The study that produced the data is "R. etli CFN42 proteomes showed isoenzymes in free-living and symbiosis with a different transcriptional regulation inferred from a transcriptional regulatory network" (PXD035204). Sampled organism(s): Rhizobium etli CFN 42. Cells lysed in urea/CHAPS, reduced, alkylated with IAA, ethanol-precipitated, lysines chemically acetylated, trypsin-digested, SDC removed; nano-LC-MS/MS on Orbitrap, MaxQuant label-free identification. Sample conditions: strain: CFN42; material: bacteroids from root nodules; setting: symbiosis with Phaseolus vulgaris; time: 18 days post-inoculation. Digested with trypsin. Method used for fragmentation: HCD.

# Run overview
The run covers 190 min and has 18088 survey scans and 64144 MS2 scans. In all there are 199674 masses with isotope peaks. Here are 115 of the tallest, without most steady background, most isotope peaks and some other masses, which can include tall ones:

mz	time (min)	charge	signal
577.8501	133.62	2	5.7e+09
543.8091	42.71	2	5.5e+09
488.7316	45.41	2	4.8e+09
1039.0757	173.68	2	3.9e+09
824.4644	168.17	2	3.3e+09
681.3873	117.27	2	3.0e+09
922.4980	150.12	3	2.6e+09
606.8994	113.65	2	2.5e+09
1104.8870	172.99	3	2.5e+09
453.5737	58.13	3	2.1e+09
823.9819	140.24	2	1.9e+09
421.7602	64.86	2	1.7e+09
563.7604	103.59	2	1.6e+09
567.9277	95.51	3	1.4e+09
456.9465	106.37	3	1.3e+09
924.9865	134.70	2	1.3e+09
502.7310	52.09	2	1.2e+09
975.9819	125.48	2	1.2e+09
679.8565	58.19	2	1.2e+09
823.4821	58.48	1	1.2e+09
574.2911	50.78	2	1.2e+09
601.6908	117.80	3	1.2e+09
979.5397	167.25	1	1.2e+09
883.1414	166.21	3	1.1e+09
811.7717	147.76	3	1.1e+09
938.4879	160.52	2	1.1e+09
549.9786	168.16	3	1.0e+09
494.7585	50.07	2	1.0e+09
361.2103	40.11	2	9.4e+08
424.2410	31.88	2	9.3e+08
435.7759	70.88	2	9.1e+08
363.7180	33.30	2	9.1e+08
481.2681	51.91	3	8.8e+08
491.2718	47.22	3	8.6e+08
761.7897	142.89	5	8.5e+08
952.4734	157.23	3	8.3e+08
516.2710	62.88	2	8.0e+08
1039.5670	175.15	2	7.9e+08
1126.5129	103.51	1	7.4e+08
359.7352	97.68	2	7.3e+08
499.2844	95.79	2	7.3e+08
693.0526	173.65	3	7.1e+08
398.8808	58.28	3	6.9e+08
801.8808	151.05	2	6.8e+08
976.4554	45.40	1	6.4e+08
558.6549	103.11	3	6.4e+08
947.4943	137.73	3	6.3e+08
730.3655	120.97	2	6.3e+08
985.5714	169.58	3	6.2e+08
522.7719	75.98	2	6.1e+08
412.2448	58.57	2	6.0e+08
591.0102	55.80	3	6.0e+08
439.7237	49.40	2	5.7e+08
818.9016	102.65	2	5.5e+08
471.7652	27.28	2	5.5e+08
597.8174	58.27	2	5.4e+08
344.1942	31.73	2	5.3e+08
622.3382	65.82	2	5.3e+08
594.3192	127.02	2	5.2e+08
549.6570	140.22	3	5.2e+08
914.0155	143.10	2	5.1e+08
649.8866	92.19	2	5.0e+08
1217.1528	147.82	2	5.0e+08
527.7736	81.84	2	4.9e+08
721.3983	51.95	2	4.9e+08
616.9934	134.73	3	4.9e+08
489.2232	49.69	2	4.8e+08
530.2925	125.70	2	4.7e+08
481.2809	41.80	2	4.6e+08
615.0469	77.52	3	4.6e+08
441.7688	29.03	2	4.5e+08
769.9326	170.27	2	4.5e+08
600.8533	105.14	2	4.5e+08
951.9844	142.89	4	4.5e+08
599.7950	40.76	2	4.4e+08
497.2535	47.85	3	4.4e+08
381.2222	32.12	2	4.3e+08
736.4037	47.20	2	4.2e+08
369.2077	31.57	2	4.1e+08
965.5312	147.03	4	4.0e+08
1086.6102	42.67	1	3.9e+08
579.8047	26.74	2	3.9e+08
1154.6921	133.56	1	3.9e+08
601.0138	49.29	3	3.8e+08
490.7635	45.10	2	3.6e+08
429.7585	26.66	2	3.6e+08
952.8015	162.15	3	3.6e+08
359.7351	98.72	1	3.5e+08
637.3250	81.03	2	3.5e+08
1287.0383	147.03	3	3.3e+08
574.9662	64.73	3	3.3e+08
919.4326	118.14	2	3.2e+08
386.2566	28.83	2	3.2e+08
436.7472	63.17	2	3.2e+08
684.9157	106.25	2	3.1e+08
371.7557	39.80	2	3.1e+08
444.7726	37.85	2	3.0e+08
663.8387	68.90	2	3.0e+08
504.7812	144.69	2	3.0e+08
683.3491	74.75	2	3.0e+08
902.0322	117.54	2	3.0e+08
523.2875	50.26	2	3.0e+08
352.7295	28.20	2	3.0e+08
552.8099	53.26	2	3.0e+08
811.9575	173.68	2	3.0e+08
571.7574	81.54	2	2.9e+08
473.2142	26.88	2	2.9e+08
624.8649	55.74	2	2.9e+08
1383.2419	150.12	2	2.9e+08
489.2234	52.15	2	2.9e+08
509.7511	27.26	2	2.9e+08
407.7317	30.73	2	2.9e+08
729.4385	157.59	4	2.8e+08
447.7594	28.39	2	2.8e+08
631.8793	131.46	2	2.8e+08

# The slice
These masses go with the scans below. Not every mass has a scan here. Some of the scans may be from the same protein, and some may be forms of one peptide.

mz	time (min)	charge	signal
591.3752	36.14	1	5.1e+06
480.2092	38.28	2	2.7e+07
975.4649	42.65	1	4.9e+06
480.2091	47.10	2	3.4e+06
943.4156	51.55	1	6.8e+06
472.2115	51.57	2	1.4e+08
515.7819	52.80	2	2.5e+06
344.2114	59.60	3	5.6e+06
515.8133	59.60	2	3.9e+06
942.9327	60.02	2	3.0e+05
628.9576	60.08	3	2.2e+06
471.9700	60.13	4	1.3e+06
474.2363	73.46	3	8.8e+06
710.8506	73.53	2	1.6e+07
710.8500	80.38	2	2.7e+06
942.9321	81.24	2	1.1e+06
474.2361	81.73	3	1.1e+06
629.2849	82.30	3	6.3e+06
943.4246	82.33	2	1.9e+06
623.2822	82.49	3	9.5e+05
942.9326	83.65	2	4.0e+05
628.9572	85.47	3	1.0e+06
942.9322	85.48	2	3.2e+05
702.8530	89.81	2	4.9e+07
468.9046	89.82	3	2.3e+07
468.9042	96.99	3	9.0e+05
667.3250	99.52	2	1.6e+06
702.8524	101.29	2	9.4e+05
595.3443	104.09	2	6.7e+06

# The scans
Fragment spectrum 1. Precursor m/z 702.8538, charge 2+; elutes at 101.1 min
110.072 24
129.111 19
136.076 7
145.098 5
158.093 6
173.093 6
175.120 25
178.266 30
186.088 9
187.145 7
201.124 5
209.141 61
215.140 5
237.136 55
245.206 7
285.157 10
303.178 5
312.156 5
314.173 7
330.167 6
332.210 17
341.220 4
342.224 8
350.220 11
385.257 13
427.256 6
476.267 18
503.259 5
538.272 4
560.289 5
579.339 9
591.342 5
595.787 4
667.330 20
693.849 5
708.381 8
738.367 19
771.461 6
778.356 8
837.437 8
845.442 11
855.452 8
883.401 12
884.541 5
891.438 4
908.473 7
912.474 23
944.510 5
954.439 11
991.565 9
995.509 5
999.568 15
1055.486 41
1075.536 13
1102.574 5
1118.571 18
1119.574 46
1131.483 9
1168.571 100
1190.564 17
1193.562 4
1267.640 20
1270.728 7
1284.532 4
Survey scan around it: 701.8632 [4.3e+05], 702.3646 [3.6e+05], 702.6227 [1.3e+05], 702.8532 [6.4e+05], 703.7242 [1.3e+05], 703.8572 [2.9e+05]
First choice: HVITAYEDLGMR [0.99]
Protein: Nitrogenase protein alpha chain (RHE_PD00307, Q8KIP2)
Annotation:
ion	m/z
y1	175.120
y4	476.267
y7	883.401
y8	954.439
y9	1055.486
y10	1168.571
y11	1267.640
b2	237.136
b3	350.220
y1-NH3	158.093
b3-H2O	332.210
a2	209.141
precursor-H2O^2	693.849
int TA-CO	145.098
int TA	173.093
int IT-CO	187.145
int IT	215.140
H immonium	110.072
Y immonium	136.076

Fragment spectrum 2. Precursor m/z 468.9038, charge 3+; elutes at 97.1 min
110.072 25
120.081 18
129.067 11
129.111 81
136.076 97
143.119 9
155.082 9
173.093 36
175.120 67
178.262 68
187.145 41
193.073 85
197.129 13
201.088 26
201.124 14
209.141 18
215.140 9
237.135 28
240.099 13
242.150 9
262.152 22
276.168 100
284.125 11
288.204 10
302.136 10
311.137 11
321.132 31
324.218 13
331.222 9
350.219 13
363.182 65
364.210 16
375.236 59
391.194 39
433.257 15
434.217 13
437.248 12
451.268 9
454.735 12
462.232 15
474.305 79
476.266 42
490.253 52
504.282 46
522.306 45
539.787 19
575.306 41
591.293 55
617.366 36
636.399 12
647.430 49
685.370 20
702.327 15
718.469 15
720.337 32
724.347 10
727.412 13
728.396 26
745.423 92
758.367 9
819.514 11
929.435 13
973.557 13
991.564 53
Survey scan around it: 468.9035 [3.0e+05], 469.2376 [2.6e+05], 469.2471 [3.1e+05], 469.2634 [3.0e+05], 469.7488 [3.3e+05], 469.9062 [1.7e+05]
The same neutral mass as scan 1, at another charge, but 4 min earlier. Recurring here: scan 1's b2, b3, y1 and y4.
First choice: HVITAYEDLGMR [0.99]
Protein: Nitrogenase protein alpha chain (RHE_PD00307, Q8KIP2)
Annotation:
ion	m/z
y1	175.120
y3	363.182
y4	476.266
y5	591.293
y6	720.337
b2	237.135
b3	350.219
b4	451.268
b5	522.306
b6	685.370
b8	929.435
y6-H2O	702.327
b4-H2O	433.257
a2	209.141
H immonium	110.072
Y immonium	136.076

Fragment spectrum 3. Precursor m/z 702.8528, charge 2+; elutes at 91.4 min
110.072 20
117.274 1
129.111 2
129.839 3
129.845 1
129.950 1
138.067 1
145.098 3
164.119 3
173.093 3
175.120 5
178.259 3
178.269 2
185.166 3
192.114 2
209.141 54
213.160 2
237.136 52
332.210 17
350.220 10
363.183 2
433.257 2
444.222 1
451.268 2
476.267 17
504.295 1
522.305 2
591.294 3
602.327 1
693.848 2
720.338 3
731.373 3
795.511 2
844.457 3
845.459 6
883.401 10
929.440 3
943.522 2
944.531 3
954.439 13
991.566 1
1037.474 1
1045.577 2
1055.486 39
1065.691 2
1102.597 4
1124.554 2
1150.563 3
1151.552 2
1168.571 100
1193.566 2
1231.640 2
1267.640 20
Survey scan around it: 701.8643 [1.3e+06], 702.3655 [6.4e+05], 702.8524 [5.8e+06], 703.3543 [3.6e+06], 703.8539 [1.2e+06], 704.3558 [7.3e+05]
The same neutral mass as scan 2, in a different charge state, but 6 min earlier. Shared peaks include that scan's b4, b5, b8, y1, y3, y4, y5 and y6.
First choice: HVITAYEDLGMR [0.99]
Protein: Nitrogenase protein alpha chain (RHE_PD00307, Q8KIP2)
Annotation:
ion	m/z
y1	175.120
y3	363.183
y4	476.267
y5	591.294
y6	720.338
y7	883.401
y8	954.439
y9	1055.486
y10	1168.571
y11	1267.640
b2	237.136
b3	350.220
b4	451.268
b5	522.305
b8	929.440
y9-H2O	1037.474
y10-H2O	1150.563
y10-NH3	1151.552
b3-H2O	332.210
b4-H2O	433.257
b5-H2O	504.295
a2	209.141
precursor-H2O^2	693.848
int TA-CO	145.098
int TA	173.093
int VI-CO	185.166
int VI	213.160
H immonium	110.072

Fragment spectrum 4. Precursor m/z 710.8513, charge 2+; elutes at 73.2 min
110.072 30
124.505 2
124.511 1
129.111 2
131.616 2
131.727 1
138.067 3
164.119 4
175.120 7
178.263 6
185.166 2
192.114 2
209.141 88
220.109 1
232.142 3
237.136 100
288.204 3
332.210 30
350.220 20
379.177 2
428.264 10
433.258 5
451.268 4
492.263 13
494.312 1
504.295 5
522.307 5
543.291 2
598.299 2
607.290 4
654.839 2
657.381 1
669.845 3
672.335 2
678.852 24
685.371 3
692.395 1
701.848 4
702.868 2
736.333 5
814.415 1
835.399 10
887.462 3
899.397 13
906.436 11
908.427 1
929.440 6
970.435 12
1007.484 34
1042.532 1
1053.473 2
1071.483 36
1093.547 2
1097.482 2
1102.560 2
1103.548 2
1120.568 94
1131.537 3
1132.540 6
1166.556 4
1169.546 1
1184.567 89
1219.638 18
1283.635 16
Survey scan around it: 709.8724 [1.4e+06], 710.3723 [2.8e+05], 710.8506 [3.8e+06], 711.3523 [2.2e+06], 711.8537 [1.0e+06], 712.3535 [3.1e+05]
Relative to scan 1, this peptide measures about 16.00 Da heavier. Shared peaks include that scan's b2, b3 and y1. Shifted by that mass: scan 1's y4 to 492.263, y7 to 899.397, y8 to 970.435, y9 to 1071.483, y10 to 1184.567.
First choice: HVITAYEDLGM(ox)R [0.99]
Protein: Nitrogenase protein alpha chain (RHE_PD00307, Q8KIP2)
Annotation:
ion	m/z
y1	175.120
y3	379.177
y4	492.263
y5	607.290
y6	736.333
y7	899.397
y8	970.435
y9	1071.483
y10	1184.567
y11	1283.635
b2	237.136
b3	350.220
b4	451.268
b5	522.307
b6	685.371
b7	814.415
b8	929.440
b9	1042.532
y4-CH4SO	428.264
y5-CH4SO	543.291
y6-CH4SO	672.335
y7-CH4SO	835.399
y8-CH4SO	906.436
y9-CH4SO	1007.484
y9-H2O	1053.473
y10-CH4SO	1120.568
y10-H2O	1166.556
y11-CH4SO	1219.638
b3-H2O	332.210
b4-H2O	433.258
b5-H2O	504.295
a2	209.141
a5	494.312
precursor-CH4SO^2	678.852
precursor-H2O^2	701.848
H immonium	110.072

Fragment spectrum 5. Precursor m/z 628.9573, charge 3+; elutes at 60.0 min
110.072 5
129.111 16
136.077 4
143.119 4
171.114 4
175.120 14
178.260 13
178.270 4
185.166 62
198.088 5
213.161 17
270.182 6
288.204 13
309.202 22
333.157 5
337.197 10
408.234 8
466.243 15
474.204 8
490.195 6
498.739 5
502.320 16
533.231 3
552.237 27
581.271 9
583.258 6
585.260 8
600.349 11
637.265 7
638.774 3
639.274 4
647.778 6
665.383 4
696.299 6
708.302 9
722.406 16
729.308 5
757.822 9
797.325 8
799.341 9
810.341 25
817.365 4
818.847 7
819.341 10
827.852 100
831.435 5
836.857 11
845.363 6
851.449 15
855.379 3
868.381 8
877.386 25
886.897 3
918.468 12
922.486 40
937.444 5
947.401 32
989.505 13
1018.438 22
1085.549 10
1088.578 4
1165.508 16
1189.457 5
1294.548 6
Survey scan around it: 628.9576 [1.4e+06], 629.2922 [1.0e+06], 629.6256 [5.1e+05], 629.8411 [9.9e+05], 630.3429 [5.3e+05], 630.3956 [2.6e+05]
First choice: IVGTGYEFAHNDDYQR [0.99]
Protein: Nitrogenase protein alpha chain (RHE_PD00307, Q8KIP2)
Annotation:
ion	m/z
y1	175.120
y3	466.243
y4	581.271
y5	696.299
y6	810.341
y7	947.401
y7^2	474.204
y8	1018.438
y9	1165.508
y9^2	583.258
y10	1294.548
y10^2	647.778
y11^2	729.308
y12^2	757.822
y14^2	836.857
b2	213.161
b3	270.182
y10-H2O^2	638.774
y13-H2O^2	799.341
y14-H2O^2	827.852
y15-H2O^2	877.386
a2	185.166
H immonium	110.072
Y immonium	136.077
y10-H2O^2 iso1	639.274

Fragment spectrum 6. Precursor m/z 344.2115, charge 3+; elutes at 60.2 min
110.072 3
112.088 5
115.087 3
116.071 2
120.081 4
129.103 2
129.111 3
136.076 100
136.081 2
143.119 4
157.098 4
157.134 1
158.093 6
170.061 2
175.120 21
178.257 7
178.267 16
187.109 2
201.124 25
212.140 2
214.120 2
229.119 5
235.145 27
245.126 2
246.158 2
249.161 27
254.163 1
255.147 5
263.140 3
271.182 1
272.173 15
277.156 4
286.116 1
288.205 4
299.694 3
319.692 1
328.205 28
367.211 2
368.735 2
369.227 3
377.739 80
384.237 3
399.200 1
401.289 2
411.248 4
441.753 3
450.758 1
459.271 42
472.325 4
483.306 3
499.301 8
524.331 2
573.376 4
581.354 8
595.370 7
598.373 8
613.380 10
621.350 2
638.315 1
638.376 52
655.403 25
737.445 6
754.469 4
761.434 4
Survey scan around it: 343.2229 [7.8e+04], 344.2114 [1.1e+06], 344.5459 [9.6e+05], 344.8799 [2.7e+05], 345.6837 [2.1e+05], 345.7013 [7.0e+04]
First choice: LYVGGLRPR [0.99]
Protein: Nitrogenase protein alpha chain (RHE_PD00307, Q8KIP2)
Annotation:
ion	m/z
y1	175.120
y2	272.173
y4^2	271.182
y5^2	299.694
y6	655.403
y6^2	328.205
y7	754.469
y7^2	377.739
y8^2	459.271
b2	277.156
y1-NH3	158.093
y2-H2O	254.163
y2-NH3	255.147
y3-NH3	411.248
y4-NH3	524.331
y5-NH3	581.354
y6-NH3	638.376
y6-NH3^2	319.692
y7-NH3	737.445
y7-NH3^2	369.227
y8-NH3^2	450.758
a2	249.161
int VG-CO	129.103
int VG	157.098
int VGG	214.120
int YV-CO	235.145
int YV	263.140
int GGLR	384.237
R-NH3 immonium	112.088
Y immonium	136.076

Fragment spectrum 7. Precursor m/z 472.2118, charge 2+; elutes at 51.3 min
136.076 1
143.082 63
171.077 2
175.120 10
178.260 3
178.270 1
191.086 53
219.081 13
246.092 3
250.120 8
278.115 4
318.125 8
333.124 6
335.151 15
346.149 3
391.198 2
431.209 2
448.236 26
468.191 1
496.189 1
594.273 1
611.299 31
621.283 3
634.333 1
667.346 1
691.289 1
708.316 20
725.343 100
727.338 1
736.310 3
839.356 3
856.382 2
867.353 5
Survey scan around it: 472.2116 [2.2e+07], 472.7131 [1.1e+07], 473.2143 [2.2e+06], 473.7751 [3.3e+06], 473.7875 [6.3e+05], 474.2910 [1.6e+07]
First choice: SMNYIC(cam)R [0.99]
Protein: Nitrogenase protein alpha chain (RHE_PD00307, Q8KIP2)
Annotation:
ion	m/z
y1	175.120
y2	335.151
y3	448.236
y4	611.299
y5	725.343
y6	856.382
b2	219.081
b3	333.124
b4	496.189
y2-NH3	318.125
y3-NH3	431.209
y4-NH3	594.273
y5-NH3	708.316
y6-NH3	839.356
a2	191.086
a4	468.191
int MN	246.092
int NY-CO	250.120
int NY	278.115
int NYI	391.198
Y immonium	136.076

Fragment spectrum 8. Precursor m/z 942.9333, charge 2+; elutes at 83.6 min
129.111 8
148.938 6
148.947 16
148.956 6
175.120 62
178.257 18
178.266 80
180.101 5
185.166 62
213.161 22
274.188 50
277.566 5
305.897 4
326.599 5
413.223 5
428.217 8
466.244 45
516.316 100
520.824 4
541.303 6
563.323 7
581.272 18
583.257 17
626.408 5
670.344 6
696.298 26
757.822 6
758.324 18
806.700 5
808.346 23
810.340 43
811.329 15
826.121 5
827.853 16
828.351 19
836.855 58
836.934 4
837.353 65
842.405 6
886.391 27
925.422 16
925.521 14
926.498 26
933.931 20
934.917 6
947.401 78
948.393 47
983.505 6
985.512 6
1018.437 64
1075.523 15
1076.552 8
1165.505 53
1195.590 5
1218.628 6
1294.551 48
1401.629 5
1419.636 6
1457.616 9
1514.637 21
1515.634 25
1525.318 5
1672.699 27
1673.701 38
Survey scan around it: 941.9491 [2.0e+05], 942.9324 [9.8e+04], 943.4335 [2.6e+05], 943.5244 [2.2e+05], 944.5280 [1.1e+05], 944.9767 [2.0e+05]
Same neutral mass as scan 5, at another charge, but 24 min later. Shared peaks include that scan's y6, y7, y8, y9, y9^2, y10, y12^2 and y14^2.
First choice: IVGTGYEFAHNDDYQR [0.99]
Protein: Nitrogenase protein alpha chain (RHE_PD00307, Q8KIP2)
Annotation:
ion	m/z
y1	175.120
y3	466.244
y4	581.272
y5	696.298
y6	810.340
y7	947.401
y8	1018.437
y9	1165.505
y9^2	583.257
y10	1294.551
y11	1457.616
y12	1514.637
y12^2	757.822
y13^2	808.346
y14	1672.699
y14^2	836.855
y15^2	886.391
b2	213.161
b10	1075.523
b13	1419.636
y14-H2O^2	827.853
y14-NH3^2	828.351
a2	185.166
precursor-H2O^2	933.931
y14^2 iso1	837.353
y12 iso1	1515.634
y14 iso1	1673.701

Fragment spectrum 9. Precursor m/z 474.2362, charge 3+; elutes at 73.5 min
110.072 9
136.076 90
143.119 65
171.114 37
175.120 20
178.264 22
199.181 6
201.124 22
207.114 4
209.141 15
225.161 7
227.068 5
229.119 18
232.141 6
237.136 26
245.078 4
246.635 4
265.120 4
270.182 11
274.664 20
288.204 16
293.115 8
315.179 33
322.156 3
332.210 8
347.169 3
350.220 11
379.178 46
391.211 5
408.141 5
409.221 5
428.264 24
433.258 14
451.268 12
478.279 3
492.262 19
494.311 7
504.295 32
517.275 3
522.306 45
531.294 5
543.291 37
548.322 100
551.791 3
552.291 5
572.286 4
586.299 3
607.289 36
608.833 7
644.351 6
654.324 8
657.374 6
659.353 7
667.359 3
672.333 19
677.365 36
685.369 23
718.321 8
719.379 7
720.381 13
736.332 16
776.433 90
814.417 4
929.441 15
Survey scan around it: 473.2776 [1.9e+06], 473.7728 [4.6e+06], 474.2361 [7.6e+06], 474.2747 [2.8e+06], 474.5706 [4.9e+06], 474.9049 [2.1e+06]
The same neutral mass as scan 4, in a different charge state and at about the same time. Shared peaks include that scan's b6, b7, b8, y1, y3, y4, y5 and y6.
First choice: HVITAYEDLGM(ox)R [0.99]
Protein: Nitrogenase protein alpha chain (RHE_PD00307, Q8KIP2)
Annotation:
ion	m/z
y1	175.120
y2	322.156
y3	379.178
y4	492.262
y4^2	246.635
y5	607.289
y6	736.332
b2	237.136
b3	350.220
b4	451.268
b5	522.306
b6	685.369
b7	814.417
b8	929.441
y3-CH4SO	315.179
y4-CH4SO	428.264
y5-CH4SO	543.291
y6-CH4SO	672.333
y6-H2O	718.321
b3-H2O	332.210
b4-H2O	433.258
b5-H2O	504.295
b6-H2O	667.359
a2	209.141
a5	494.311
a6	657.374
int YED	408.141
H immonium	110.072
Y immonium	136.076
Apparently also in the isolation window: AVVEPYIR/2 at m/z 473.77, with b2 171.114, b3 270.182, y2 288.204, y4 548.322, y5 677.365, y6 776.433

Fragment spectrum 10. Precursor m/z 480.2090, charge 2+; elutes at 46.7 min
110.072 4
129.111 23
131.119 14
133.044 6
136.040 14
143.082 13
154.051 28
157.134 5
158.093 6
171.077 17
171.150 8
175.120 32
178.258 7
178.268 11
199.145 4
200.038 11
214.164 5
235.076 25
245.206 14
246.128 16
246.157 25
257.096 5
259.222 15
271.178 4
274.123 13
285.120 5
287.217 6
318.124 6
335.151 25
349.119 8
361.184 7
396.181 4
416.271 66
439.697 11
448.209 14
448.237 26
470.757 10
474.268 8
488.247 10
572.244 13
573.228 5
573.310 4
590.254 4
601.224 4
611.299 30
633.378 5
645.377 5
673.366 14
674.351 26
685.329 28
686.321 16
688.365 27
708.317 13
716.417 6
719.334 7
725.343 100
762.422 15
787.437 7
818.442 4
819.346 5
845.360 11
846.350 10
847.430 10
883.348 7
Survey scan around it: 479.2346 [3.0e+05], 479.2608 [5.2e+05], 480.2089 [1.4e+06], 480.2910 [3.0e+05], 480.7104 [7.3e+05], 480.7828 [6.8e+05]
Relative to scan 7, this peptide measures about 15.99 Da heavier. Recurring here: that scan's y1, y2, y3, y4 and y5. Moved by the same mass: scan 7's b2 to 235.076, b3 to 349.119.
First choice: SM(ox)NYIC(cam)R [0.99]
Protein: Nitrogenase protein alpha chain (RHE_PD00307, Q8KIP2)
Annotation:
ion	m/z
y1	175.120
y2	335.151
y3	448.237
y4	611.299
y5	725.343
b2	235.076
b3	349.119
y1-NH3	158.093
y2-NH3	318.124
y5-NH3	708.317
b2-CH4SO	171.077
b3-CH4SO	285.120
precursor-CH4SO^2	448.209
C(cam) immonium	133.044

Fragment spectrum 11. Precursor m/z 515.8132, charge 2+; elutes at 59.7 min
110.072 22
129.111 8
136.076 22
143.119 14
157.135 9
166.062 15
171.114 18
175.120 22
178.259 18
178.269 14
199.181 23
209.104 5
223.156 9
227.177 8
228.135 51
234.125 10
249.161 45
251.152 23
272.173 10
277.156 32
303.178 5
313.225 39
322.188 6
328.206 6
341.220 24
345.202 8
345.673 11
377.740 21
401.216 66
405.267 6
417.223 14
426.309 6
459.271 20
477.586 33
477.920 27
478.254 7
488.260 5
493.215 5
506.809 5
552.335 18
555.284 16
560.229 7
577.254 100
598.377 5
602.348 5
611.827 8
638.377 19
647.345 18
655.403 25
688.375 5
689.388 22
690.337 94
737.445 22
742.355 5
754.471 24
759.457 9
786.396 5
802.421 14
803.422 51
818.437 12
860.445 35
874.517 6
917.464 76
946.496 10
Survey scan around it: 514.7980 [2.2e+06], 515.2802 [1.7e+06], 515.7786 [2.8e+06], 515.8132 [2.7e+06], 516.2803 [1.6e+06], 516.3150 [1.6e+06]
The same neutral mass as scan 6, at another charge. The peaks in common include that scan's b2, y1, y2, y6, y6^2, y7, y7^2 and y8^2.
First choice: LYVGGLRPR [0.99]
Protein: Nitrogenase protein alpha chain (RHE_PD00307, Q8KIP2)
Annotation:
ion	m/z
y1	175.120
y2	272.173
y5	598.377
y6	655.403
y6^2	328.206
y7	754.471
y7^2	377.740
y8^2	459.271
b2	277.156
b7	759.457
y6-NH3	638.377
y7-NH3	737.445
a2	249.161
precursor-H2O^2	506.809
int GGL	228.135
Y immonium	136.076

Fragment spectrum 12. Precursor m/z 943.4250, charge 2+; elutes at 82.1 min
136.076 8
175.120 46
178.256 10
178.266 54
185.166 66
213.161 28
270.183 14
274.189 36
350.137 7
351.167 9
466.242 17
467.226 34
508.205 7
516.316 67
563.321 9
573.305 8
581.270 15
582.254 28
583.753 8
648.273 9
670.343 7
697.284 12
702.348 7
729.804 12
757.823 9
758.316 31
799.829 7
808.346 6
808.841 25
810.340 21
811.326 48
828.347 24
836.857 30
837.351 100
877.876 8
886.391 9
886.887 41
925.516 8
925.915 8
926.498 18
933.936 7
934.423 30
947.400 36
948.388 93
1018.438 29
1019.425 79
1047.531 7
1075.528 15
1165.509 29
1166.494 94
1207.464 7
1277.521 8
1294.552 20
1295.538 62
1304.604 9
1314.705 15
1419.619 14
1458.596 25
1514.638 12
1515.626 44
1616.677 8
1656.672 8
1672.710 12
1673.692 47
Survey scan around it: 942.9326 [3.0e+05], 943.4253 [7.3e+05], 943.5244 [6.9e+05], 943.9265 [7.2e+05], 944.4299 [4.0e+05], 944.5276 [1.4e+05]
Against scan 8, the neutral mass is about 0.98 Da heavier. The peaks in common include that scan's b2, b10, b13 and y1. Shifted by that mass: scan 8's y3 to 467.226, y4 to 582.254, y5 to 697.284, y6 to 811.326, y7 to 948.388.
First choice: IVGTGYEFAHNDDYQ(deam)R [0.95]
Protein: Nitrogenase protein alpha chain (RHE_PD00307, Q8KIP2)
Annotation:
ion	m/z
y1	175.120
y3	467.226
y4	582.254
y5	697.284
y6	811.326
y7	948.388
y8	1019.425
y9	1166.494
y9^2	583.753
y10	1295.538
y10^2	648.273
y11	1458.596
y11^2	729.804
y12	1515.626
y12^2	758.316
y13	1616.677
y13^2	808.841
y14	1673.692
y14^2	837.351
y15^2	886.887
b2	213.161
b3	270.183
b10	1075.528
b12	1304.604
b13	1419.619
y10-H2O	1277.521
y13-H2O^2	799.829
y14-NH3	1656.672
y14-H2O^2	828.347
y15-H2O^2	877.876
b6-H2O	573.305
b7-H2O	702.348
a2	185.166
a10	1047.531
precursor-H2O^2	934.423
int GYE	350.137
Y immonium	136.076

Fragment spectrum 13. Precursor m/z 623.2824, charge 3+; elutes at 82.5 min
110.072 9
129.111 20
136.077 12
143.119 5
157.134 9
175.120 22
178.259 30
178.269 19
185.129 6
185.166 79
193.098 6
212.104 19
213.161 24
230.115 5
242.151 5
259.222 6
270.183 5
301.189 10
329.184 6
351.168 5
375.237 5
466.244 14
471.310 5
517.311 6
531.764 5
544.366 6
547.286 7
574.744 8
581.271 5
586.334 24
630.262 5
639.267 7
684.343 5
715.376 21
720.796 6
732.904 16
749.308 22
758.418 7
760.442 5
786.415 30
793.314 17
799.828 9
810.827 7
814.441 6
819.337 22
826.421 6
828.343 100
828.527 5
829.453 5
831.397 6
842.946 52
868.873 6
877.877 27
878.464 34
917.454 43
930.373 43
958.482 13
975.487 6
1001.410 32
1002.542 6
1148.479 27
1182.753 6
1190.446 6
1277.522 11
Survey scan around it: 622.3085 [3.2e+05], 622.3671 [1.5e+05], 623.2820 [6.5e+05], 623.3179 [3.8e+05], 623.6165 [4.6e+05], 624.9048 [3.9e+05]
Against scan 5, this peptide measures about 17.02 Da lighter. The peaks in common include that scan's b2, b3, y1, y3 and y4. Shifted by that mass, divided by the ion's charge: scan 5's y6 to 793.314, y7 to 930.373, y8 to 1001.410, y9 to 1148.479, y9^2 to 574.744.
First choice: IVGTGYEFAHN(-nh3)DDYQR [0.75]
Protein: Nitrogenase protein alpha chain (RHE_PD00307, Q8KIP2), if the peptide is right
Annotation:
ion	m/z
y1	175.120
y3	466.244
y4	581.271
y6	793.314
y7	930.373
y8	1001.410
y9	1148.479
y9^2	574.744
y10	1277.522
y10^2	639.267
y11^2	720.796
y12^2	749.308
y13^2	799.828
y14^2	828.343
y15^2	877.877
b2	213.161
b3	270.183
y10-H2O^2	630.262
y14-H2O^2	819.337
y15-H2O^2	868.873
a2	185.166
H immonium	110.072
Y immonium	136.077

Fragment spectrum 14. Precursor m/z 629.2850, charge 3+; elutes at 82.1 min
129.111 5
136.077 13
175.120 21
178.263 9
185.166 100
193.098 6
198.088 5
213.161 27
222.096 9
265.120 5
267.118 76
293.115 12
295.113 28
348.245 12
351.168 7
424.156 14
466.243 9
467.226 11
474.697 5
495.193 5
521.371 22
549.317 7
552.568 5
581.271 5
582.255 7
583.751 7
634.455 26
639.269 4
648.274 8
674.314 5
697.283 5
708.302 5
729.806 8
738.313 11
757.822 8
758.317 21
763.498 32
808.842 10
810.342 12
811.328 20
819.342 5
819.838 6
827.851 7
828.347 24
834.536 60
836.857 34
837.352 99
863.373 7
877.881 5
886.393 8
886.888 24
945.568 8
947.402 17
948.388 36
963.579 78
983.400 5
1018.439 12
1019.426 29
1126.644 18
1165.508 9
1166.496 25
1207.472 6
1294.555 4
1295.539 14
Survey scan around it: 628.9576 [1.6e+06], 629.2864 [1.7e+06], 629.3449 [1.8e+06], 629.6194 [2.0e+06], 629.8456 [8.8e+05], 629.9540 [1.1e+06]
Same neutral mass as scan 12, in a different charge state and at about the same time. Recurring here: scan 12's y9^2, y10, y10^2, y11^2, y12^2, y13^2, y14^2 and y15^2.
First choice: IVGTGYEFAHNDDYQ(deam)R [0.85]; else IVGTGYEFAHN(deam)DDYQR [0.10]
Same sequence; the site is what is uncertain.
Protein: Nitrogenase protein alpha chain (RHE_PD00307, Q8KIP2)
Annotation under the best match:
ion	m/z
y1	175.120
y3	467.226
y4	582.255
y5	697.283
y6	811.328
y7	948.388
y7^2	474.697
y8	1019.426
y9	1166.496
y9^2	583.751
y10	1295.539
y10^2	648.274
y11^2	729.806
y12^2	758.317
y13^2	808.842
y14^2	837.352
y15^2	886.888
b2	213.161
y10-H2O^2	639.269
y14-H2O^2	828.347
y15-H2O^2	877.881
a2	185.166
int YE-CO	265.120
int YE	293.115
Y immonium	136.077

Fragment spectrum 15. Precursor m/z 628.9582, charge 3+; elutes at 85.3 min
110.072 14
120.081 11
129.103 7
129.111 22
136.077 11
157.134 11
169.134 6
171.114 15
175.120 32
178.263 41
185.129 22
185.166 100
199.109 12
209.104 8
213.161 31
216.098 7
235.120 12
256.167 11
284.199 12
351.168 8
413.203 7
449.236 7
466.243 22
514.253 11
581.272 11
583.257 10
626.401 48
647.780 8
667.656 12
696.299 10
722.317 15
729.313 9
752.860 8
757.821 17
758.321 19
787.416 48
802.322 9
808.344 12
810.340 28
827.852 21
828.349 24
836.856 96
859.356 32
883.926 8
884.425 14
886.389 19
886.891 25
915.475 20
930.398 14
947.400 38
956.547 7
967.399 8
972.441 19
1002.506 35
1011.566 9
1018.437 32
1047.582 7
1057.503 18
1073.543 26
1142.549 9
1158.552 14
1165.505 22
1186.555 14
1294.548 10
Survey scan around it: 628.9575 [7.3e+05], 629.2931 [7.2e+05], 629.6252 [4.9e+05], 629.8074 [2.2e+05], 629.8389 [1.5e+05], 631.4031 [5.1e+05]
Same neutral mass as scan 8, in a different charge state, but 2 min later. Shared peaks include that scan's y8, y9, y9^2, y10, y12^2, y13^2, y14^2 and y15^2.
First choice: IVGTGYEFAHNDDYQR [0.99]
Protein: Nitrogenase protein alpha chain (RHE_PD00307, Q8KIP2)
Annotation:
ion	m/z
y1	175.120
y3	466.243
y4	581.272
y5	696.299
y6	810.340
y7	947.400
y8	1018.437
y9	1165.505
y9^2	583.257
y10	1294.548
y10^2	647.780
y11^2	729.313
y12^2	757.821
y13^2	808.344
y14^2	836.856
y15^2	886.389
b2	213.161
y14-H2O^2	827.852
y14-NH3^2	828.349
a2	185.166
int AH	209.104
int GTG	216.098
H immonium	110.072
F immonium	120.081
Y immonium	136.077
y12^2 iso1	758.321
y15^2 iso1	886.891

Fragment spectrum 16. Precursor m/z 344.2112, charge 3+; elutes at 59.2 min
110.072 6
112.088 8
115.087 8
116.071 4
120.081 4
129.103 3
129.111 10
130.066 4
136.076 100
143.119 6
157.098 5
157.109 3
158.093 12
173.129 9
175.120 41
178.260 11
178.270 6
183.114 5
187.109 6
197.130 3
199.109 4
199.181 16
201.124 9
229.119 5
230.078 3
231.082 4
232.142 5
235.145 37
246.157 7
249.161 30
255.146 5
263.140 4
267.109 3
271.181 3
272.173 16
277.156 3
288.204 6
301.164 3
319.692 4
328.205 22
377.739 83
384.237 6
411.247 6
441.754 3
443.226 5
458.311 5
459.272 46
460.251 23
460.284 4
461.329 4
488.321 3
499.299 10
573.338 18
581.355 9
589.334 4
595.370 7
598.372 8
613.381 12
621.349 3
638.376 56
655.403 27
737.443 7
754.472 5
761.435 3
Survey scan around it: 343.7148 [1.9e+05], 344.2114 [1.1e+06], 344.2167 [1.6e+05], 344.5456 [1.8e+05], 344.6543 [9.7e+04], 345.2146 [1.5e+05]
Same neutral mass as scan 11, in a different charge state. The peaks in common include that scan's b2, y1, y2, y6, y6^2, y7, y7^2 and y8^2.
First choice: LYVGGLRPR [0.99]
Protein: Nitrogenase protein alpha chain (RHE_PD00307, Q8KIP2)
Annotation:
ion	m/z
y1	175.120
y2	272.173
y4^2	271.181
y6	655.403
y6^2	328.205
y7	754.472
y7^2	377.739
y8^2	459.272
b2	277.156
y1-H2O	157.109
y1-NH3	158.093
y2-NH3	255.146
y3-NH3	411.247
y5-NH3	581.355
y6-NH3	638.376
y6-NH3^2	319.692
y7-NH3	737.443
a2	249.161
int VG-CO	129.103
int VG	157.098
int YV-CO	235.145
int YV	263.140
int GGLR	384.237
R-NH3 immonium	112.088
Y immonium	136.076

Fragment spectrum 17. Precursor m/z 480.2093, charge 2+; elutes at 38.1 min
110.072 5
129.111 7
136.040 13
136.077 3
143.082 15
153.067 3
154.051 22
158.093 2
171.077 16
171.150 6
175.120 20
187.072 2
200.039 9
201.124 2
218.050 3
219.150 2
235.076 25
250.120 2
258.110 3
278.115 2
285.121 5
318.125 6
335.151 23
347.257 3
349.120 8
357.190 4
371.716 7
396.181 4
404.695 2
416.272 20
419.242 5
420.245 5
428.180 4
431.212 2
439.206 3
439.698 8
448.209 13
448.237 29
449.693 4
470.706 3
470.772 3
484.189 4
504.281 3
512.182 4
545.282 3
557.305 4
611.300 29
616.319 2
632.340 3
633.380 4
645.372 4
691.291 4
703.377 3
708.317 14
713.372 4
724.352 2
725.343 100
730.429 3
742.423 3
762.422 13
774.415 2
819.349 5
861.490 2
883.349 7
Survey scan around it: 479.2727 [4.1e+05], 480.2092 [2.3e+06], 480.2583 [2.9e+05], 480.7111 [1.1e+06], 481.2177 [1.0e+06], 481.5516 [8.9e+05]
The same precursor as scan 10, but 9 min earlier. The peaks in common include that scan's b2, b3, y1, y2, y3, y4 and y5.
First choice: SM(ox)NYIC(cam)R [0.99]
Protein: Nitrogenase protein alpha chain (RHE_PD00307, Q8KIP2)
Annotation:
ion	m/z
y1	175.120
y2	335.151
y3	448.237
y4	611.300
y5	725.343
b2	235.076
b3	349.120
b4	512.182
y1-NH3	158.093
y2-NH3	318.125
y3-NH3	431.212
y5-NH3	708.317
y6-NH3^2	428.180
b2-CH4SO	171.077
b3-CH4SO	285.121
a4	484.189
precursor-CH4SO^2	448.209
int NY-CO	250.120
int NY	278.115
Y immonium	136.077

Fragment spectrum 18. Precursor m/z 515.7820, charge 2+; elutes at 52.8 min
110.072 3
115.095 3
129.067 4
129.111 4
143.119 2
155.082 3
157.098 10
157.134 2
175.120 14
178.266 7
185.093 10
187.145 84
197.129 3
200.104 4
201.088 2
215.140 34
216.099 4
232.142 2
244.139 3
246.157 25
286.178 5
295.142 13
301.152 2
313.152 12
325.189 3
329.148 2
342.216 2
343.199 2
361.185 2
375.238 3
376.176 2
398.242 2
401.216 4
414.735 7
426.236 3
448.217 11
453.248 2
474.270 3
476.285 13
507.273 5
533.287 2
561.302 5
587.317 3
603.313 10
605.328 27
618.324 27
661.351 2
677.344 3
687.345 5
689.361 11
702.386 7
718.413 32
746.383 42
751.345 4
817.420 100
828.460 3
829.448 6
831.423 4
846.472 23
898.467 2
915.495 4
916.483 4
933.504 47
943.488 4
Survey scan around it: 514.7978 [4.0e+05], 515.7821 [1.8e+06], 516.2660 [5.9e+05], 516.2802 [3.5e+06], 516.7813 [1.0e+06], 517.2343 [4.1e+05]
First choice: PSQIETSLR [0.99]
Protein: Nitrogenase protein alpha chain (RHE_PD00307, Q8KIP2)
Annotation:
ion	m/z
y1	175.120
y3	375.238
y4	476.285
y5	605.328
y6	718.413
y7	846.472
y8	933.504
b2	185.093
b3	313.152
b4	426.236
y5-H2O	587.317
y7-H2O	828.460
y7-NH3	829.448
y7-H2O^2	414.735
y8-H2O	915.495
y8-NH3	916.483
b3-H2O	295.142
a2	157.098
a4	398.242
precursor-NH3^2	507.273

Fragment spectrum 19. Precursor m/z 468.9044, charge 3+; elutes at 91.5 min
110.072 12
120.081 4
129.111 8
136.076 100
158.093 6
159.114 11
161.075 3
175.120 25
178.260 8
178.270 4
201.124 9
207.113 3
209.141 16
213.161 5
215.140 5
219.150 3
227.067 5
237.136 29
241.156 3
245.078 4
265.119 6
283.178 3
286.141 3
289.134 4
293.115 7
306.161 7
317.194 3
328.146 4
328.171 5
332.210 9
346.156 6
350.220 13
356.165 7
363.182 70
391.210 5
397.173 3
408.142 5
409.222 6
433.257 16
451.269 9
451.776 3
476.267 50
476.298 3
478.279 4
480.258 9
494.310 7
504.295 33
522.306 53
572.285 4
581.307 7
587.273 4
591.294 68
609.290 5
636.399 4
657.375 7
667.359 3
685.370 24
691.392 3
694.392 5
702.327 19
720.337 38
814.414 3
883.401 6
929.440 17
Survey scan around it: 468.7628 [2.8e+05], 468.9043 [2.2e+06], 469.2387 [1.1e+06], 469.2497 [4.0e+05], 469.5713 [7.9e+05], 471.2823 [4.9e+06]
The same neutral mass as scan 3, at another charge and at about the same time. Shared peaks include scan 3's b5, b8, y1, y3, y4, y5, y6 and y7.
First choice: HVITAYEDLGMR [0.99]
Protein: Nitrogenase protein alpha chain (RHE_PD00307, Q8KIP2)
Annotation:
ion	m/z
y1	175.120
y2	306.161
y3	363.182
y4	476.267
y5	591.294
y6	720.337
y7	883.401
b2	237.136
b3	350.220
b4	451.269
b5	522.306
b6	685.370
b7	814.414
b8	929.440
y1-NH3	158.093
y2-NH3	289.134
y3-NH3	346.156
y6-H2O	702.327
b3-H2O	332.210
b4-H2O	433.257
b5-H2O	504.295
b6-H2O	667.359
a2	209.141
a5	494.310
a6	657.375
int VI	213.161
int IT	215.140
int ED-H2O	227.067
int ED	245.078
int YE-CO	265.119
int DLG	286.141
int YE	293.115
int YED	408.142
H immonium	110.072
Y immonium	136.076

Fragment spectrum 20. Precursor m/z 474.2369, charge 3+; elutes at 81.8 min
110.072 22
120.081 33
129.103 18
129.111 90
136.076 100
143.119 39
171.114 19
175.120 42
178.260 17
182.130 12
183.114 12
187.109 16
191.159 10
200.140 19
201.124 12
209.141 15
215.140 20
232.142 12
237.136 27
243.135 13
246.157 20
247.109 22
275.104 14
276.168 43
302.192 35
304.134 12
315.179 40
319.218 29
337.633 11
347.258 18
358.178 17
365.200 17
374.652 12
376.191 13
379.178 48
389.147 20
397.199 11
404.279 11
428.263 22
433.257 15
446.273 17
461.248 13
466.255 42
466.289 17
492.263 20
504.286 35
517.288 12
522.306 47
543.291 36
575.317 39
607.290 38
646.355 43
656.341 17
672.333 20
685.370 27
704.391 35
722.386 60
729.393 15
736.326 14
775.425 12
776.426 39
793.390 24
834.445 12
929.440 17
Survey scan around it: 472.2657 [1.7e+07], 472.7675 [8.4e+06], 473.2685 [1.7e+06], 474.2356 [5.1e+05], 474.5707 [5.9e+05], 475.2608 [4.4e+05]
The same neutral mass as scan 4, in a different charge state, but 9 min later. Shared peaks include scan 4's b5, b6, b8, y1, y3, y4, y5 and y6.
First choice: HVITAYEDLGM(ox)R [0.99]
Protein: Nitrogenase protein alpha chain (RHE_PD00307, Q8KIP2)
Annotation:
ion	m/z
y1	175.120
y3	379.178
y4	492.263
y5	607.290
y6	736.326
b2	237.136
b5	522.306
b6	685.370
b8	929.440
y3-CH4SO	315.179
y4-CH4SO	428.263
y5-CH4SO	543.291
y6-CH4SO	672.333
b4-H2O	433.257
a2	209.141
H immonium	110.072
Y immonium	136.076

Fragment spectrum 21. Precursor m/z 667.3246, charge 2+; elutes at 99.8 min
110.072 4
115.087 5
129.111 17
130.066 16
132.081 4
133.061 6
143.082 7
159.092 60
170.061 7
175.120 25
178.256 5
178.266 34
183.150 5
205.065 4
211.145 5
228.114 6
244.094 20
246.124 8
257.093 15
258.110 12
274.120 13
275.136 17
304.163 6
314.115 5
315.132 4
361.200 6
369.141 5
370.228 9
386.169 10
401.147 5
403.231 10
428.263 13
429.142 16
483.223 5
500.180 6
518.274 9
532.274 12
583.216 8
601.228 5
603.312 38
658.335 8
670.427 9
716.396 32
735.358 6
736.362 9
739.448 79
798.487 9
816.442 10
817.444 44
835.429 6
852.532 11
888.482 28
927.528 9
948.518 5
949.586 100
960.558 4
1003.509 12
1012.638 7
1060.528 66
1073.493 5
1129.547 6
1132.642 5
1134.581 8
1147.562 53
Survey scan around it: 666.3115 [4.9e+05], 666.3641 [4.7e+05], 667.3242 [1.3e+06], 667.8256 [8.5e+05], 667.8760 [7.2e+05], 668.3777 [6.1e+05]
First choice: WSGDATLAEVER [0.99]
Protein: Nitrogenase protein alpha chain (RHE_PD00307, Q8KIP2)
Annotation:
ion	m/z
y1	175.120
y2	304.163
y3	403.231
y4	532.274
y5	603.312
y6	716.396
y7	817.444
y8	888.482
y9	1003.509
y10	1060.528
y11	1147.562
b2	274.120
y11-H2O	1129.547
a2	246.124
int GDA	244.094
W immonium	159.092

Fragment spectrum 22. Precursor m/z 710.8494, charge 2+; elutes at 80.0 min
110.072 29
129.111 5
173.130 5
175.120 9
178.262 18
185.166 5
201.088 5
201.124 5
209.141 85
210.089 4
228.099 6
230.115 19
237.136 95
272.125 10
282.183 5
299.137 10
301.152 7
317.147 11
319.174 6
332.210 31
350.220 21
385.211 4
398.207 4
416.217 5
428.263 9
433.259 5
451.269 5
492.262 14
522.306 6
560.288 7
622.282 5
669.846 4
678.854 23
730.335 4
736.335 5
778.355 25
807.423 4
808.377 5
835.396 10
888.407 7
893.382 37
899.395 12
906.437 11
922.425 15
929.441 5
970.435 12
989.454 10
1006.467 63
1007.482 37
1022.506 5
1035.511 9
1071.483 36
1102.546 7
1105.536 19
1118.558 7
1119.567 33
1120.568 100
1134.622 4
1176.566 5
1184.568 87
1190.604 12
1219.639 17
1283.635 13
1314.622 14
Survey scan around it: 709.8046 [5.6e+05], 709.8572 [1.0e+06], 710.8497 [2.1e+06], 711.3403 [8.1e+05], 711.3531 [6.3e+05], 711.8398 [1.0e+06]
The same neutral mass as scan 9, in a different charge state, but 7 min later. The peaks in common include scan 9's b2, b3, b4, b5, b8, y1, y4 and y6.
First choice: HVITAYEDLGM(ox)R [0.99]
Protein: Nitrogenase protein alpha chain (RHE_PD00307, Q8KIP2)
Annotation:
ion	m/z
y1	175.120
y4	492.262
y6	736.335
y7	899.395
y8	970.435
y9	1071.483
y10	1184.568
y11	1283.635
b2	237.136
b3	350.220
b4	451.269
b5	522.306
b8	929.441
y4-CH4SO	428.263
y7-CH4SO	835.396
y8-CH4SO	906.437
y9-CH4SO	1007.482
y10-CH4SO	1120.568
y11-CH4SO	1219.639
b3-H2O	332.210
b4-H2O	433.259
a2	209.141
precursor-CH4SO^2	678.854
H immonium	110.072
Apparently also in the isolation window: GSTAVLDGC(cam)IEGSR/2 at m/z 711.34, with b4 317.147, y3 319.174, b5 416.217, y7 778.355, y8 893.382, y9 1006.467, y10 1105.536, y11 1176.566

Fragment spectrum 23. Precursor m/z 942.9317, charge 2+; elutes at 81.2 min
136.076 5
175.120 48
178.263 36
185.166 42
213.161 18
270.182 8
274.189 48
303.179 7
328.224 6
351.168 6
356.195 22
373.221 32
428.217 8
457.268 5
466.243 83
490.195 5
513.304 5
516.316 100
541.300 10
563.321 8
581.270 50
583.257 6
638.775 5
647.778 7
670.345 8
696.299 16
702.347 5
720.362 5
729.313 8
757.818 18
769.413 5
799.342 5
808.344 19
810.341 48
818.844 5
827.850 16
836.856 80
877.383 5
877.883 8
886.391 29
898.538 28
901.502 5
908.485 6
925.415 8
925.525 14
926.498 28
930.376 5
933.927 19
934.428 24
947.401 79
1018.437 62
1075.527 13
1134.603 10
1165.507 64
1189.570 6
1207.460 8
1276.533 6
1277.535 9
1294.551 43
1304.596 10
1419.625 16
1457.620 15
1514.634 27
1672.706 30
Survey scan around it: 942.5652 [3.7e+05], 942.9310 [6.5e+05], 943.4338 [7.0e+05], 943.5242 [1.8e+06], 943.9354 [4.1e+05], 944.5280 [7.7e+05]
The same neutral mass as scan 5, at another charge, but 21 min later. The peaks in common include that scan's y8, y9, y9^2, y10, y10^2, y11^2, y12^2 and y14^2.
First choice: IVGTGYEFAHNDDYQR [0.99]
Protein: Nitrogenase protein alpha chain (RHE_PD00307, Q8KIP2)
Annotation:
ion	m/z
y1	175.120
y2	303.179
y3	466.243
y4	581.270
y5	696.299
y6	810.341
y7	947.401
y8	1018.437
y9	1165.507
y9^2	583.257
y10	1294.551
y10^2	647.778
y11	1457.620
y11^2	729.313
y12	1514.634
y12^2	757.818
y13^2	808.344
y14	1672.706
y14^2	836.856
y15^2	886.391
b2	213.161
b3	270.182
b7	720.362
b10	1075.527
b11	1189.570
b12	1304.596
b13	1419.625
y7-NH3	930.376
y10-H2O	1276.533
y10-NH3	1277.535
y10-H2O^2	638.775
y13-H2O^2	799.342
y14-H2O^2	827.850
y15-H2O^2	877.383
y15-NH3^2	877.883
b7-H2O	702.347
a2	185.166
precursor-H2O^2	933.927
precursor-NH3^2	934.428
Y immonium	136.076

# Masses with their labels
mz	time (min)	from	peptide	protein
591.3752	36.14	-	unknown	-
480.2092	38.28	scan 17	SM(ox)NYIC(cam)R	Nitrogenase protein alpha chain (Q8KIP2)
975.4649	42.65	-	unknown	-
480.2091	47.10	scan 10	SM(ox)NYIC(cam)R	Nitrogenase protein alpha chain (Q8KIP2)
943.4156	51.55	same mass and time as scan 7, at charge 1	SMNYIC(cam)R	Nitrogenase protein alpha chain (Q8KIP2)
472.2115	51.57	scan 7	SMNYIC(cam)R	Nitrogenase protein alpha chain (Q8KIP2)
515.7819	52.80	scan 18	PSQIETSLR	Nitrogenase protein alpha chain (Q8KIP2)
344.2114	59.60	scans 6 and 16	LYVGGLRPR	Nitrogenase protein alpha chain (Q8KIP2)
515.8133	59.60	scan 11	LYVGGLRPR	Nitrogenase protein alpha chain (Q8KIP2)
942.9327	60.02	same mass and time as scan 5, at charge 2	IVGTGYEFAHNDDYQR	Nitrogenase protein alpha chain (Q8KIP2)
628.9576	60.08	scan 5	IVGTGYEFAHNDDYQR	Nitrogenase protein alpha chain (Q8KIP2)
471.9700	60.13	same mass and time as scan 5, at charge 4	IVGTGYEFAHNDDYQR	Nitrogenase protein alpha chain (Q8KIP2)
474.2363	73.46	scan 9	HVITAYEDLGM(ox)R	Nitrogenase protein alpha chain (Q8KIP2)
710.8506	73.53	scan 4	HVITAYEDLGM(ox)R	Nitrogenase protein alpha chain (Q8KIP2)
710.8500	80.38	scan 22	HVITAYEDLGM(ox)R	Nitrogenase protein alpha chain (Q8KIP2)
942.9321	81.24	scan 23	IVGTGYEFAHNDDYQR	Nitrogenase protein alpha chain (Q8KIP2)
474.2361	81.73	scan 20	HVITAYEDLGM(ox)R	Nitrogenase protein alpha chain (Q8KIP2)
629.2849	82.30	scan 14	IVGTGYEFAHNDDYQ(deam)R (site uncertain)	Nitrogenase protein alpha chain (Q8KIP2)
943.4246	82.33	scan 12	IVGTGYEFAHNDDYQ(deam)R	Nitrogenase protein alpha chain (Q8KIP2)
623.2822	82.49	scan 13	IVGTGYEFAHN(-nh3)DDYQR (uncertain)	Nitrogenase protein alpha chain (Q8KIP2), if the peptide is right
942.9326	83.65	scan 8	IVGTGYEFAHNDDYQR	Nitrogenase protein alpha chain (Q8KIP2)
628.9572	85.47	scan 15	IVGTGYEFAHNDDYQR	Nitrogenase protein alpha chain (Q8KIP2)
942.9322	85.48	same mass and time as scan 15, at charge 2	IVGTGYEFAHNDDYQR	Nitrogenase protein alpha chain (Q8KIP2)
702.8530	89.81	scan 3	HVITAYEDLGMR	Nitrogenase protein alpha chain (Q8KIP2)
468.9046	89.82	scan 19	HVITAYEDLGMR	Nitrogenase protein alpha chain (Q8KIP2)
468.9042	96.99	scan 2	HVITAYEDLGMR	Nitrogenase protein alpha chain (Q8KIP2)
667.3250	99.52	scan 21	WSGDATLAEVER	Nitrogenase protein alpha chain (Q8KIP2)
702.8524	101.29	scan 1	HVITAYEDLGMR	Nitrogenase protein alpha chain (Q8KIP2)
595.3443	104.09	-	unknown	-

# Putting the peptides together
- Scans 1, 2, 3, 4, 5, 6, 7, 8, 9, 10, 11, 12, 14, 15, 16, 17, 18, 19, 20, 21, 22 and 23: 6 peptides of Nitrogenase protein alpha chain (RHE_PD00307, Q8KIP2). These scans cover residues 257-268, 282-288, 306-314 and 357-393 of its 496 residues. Scan 13 may belong here too.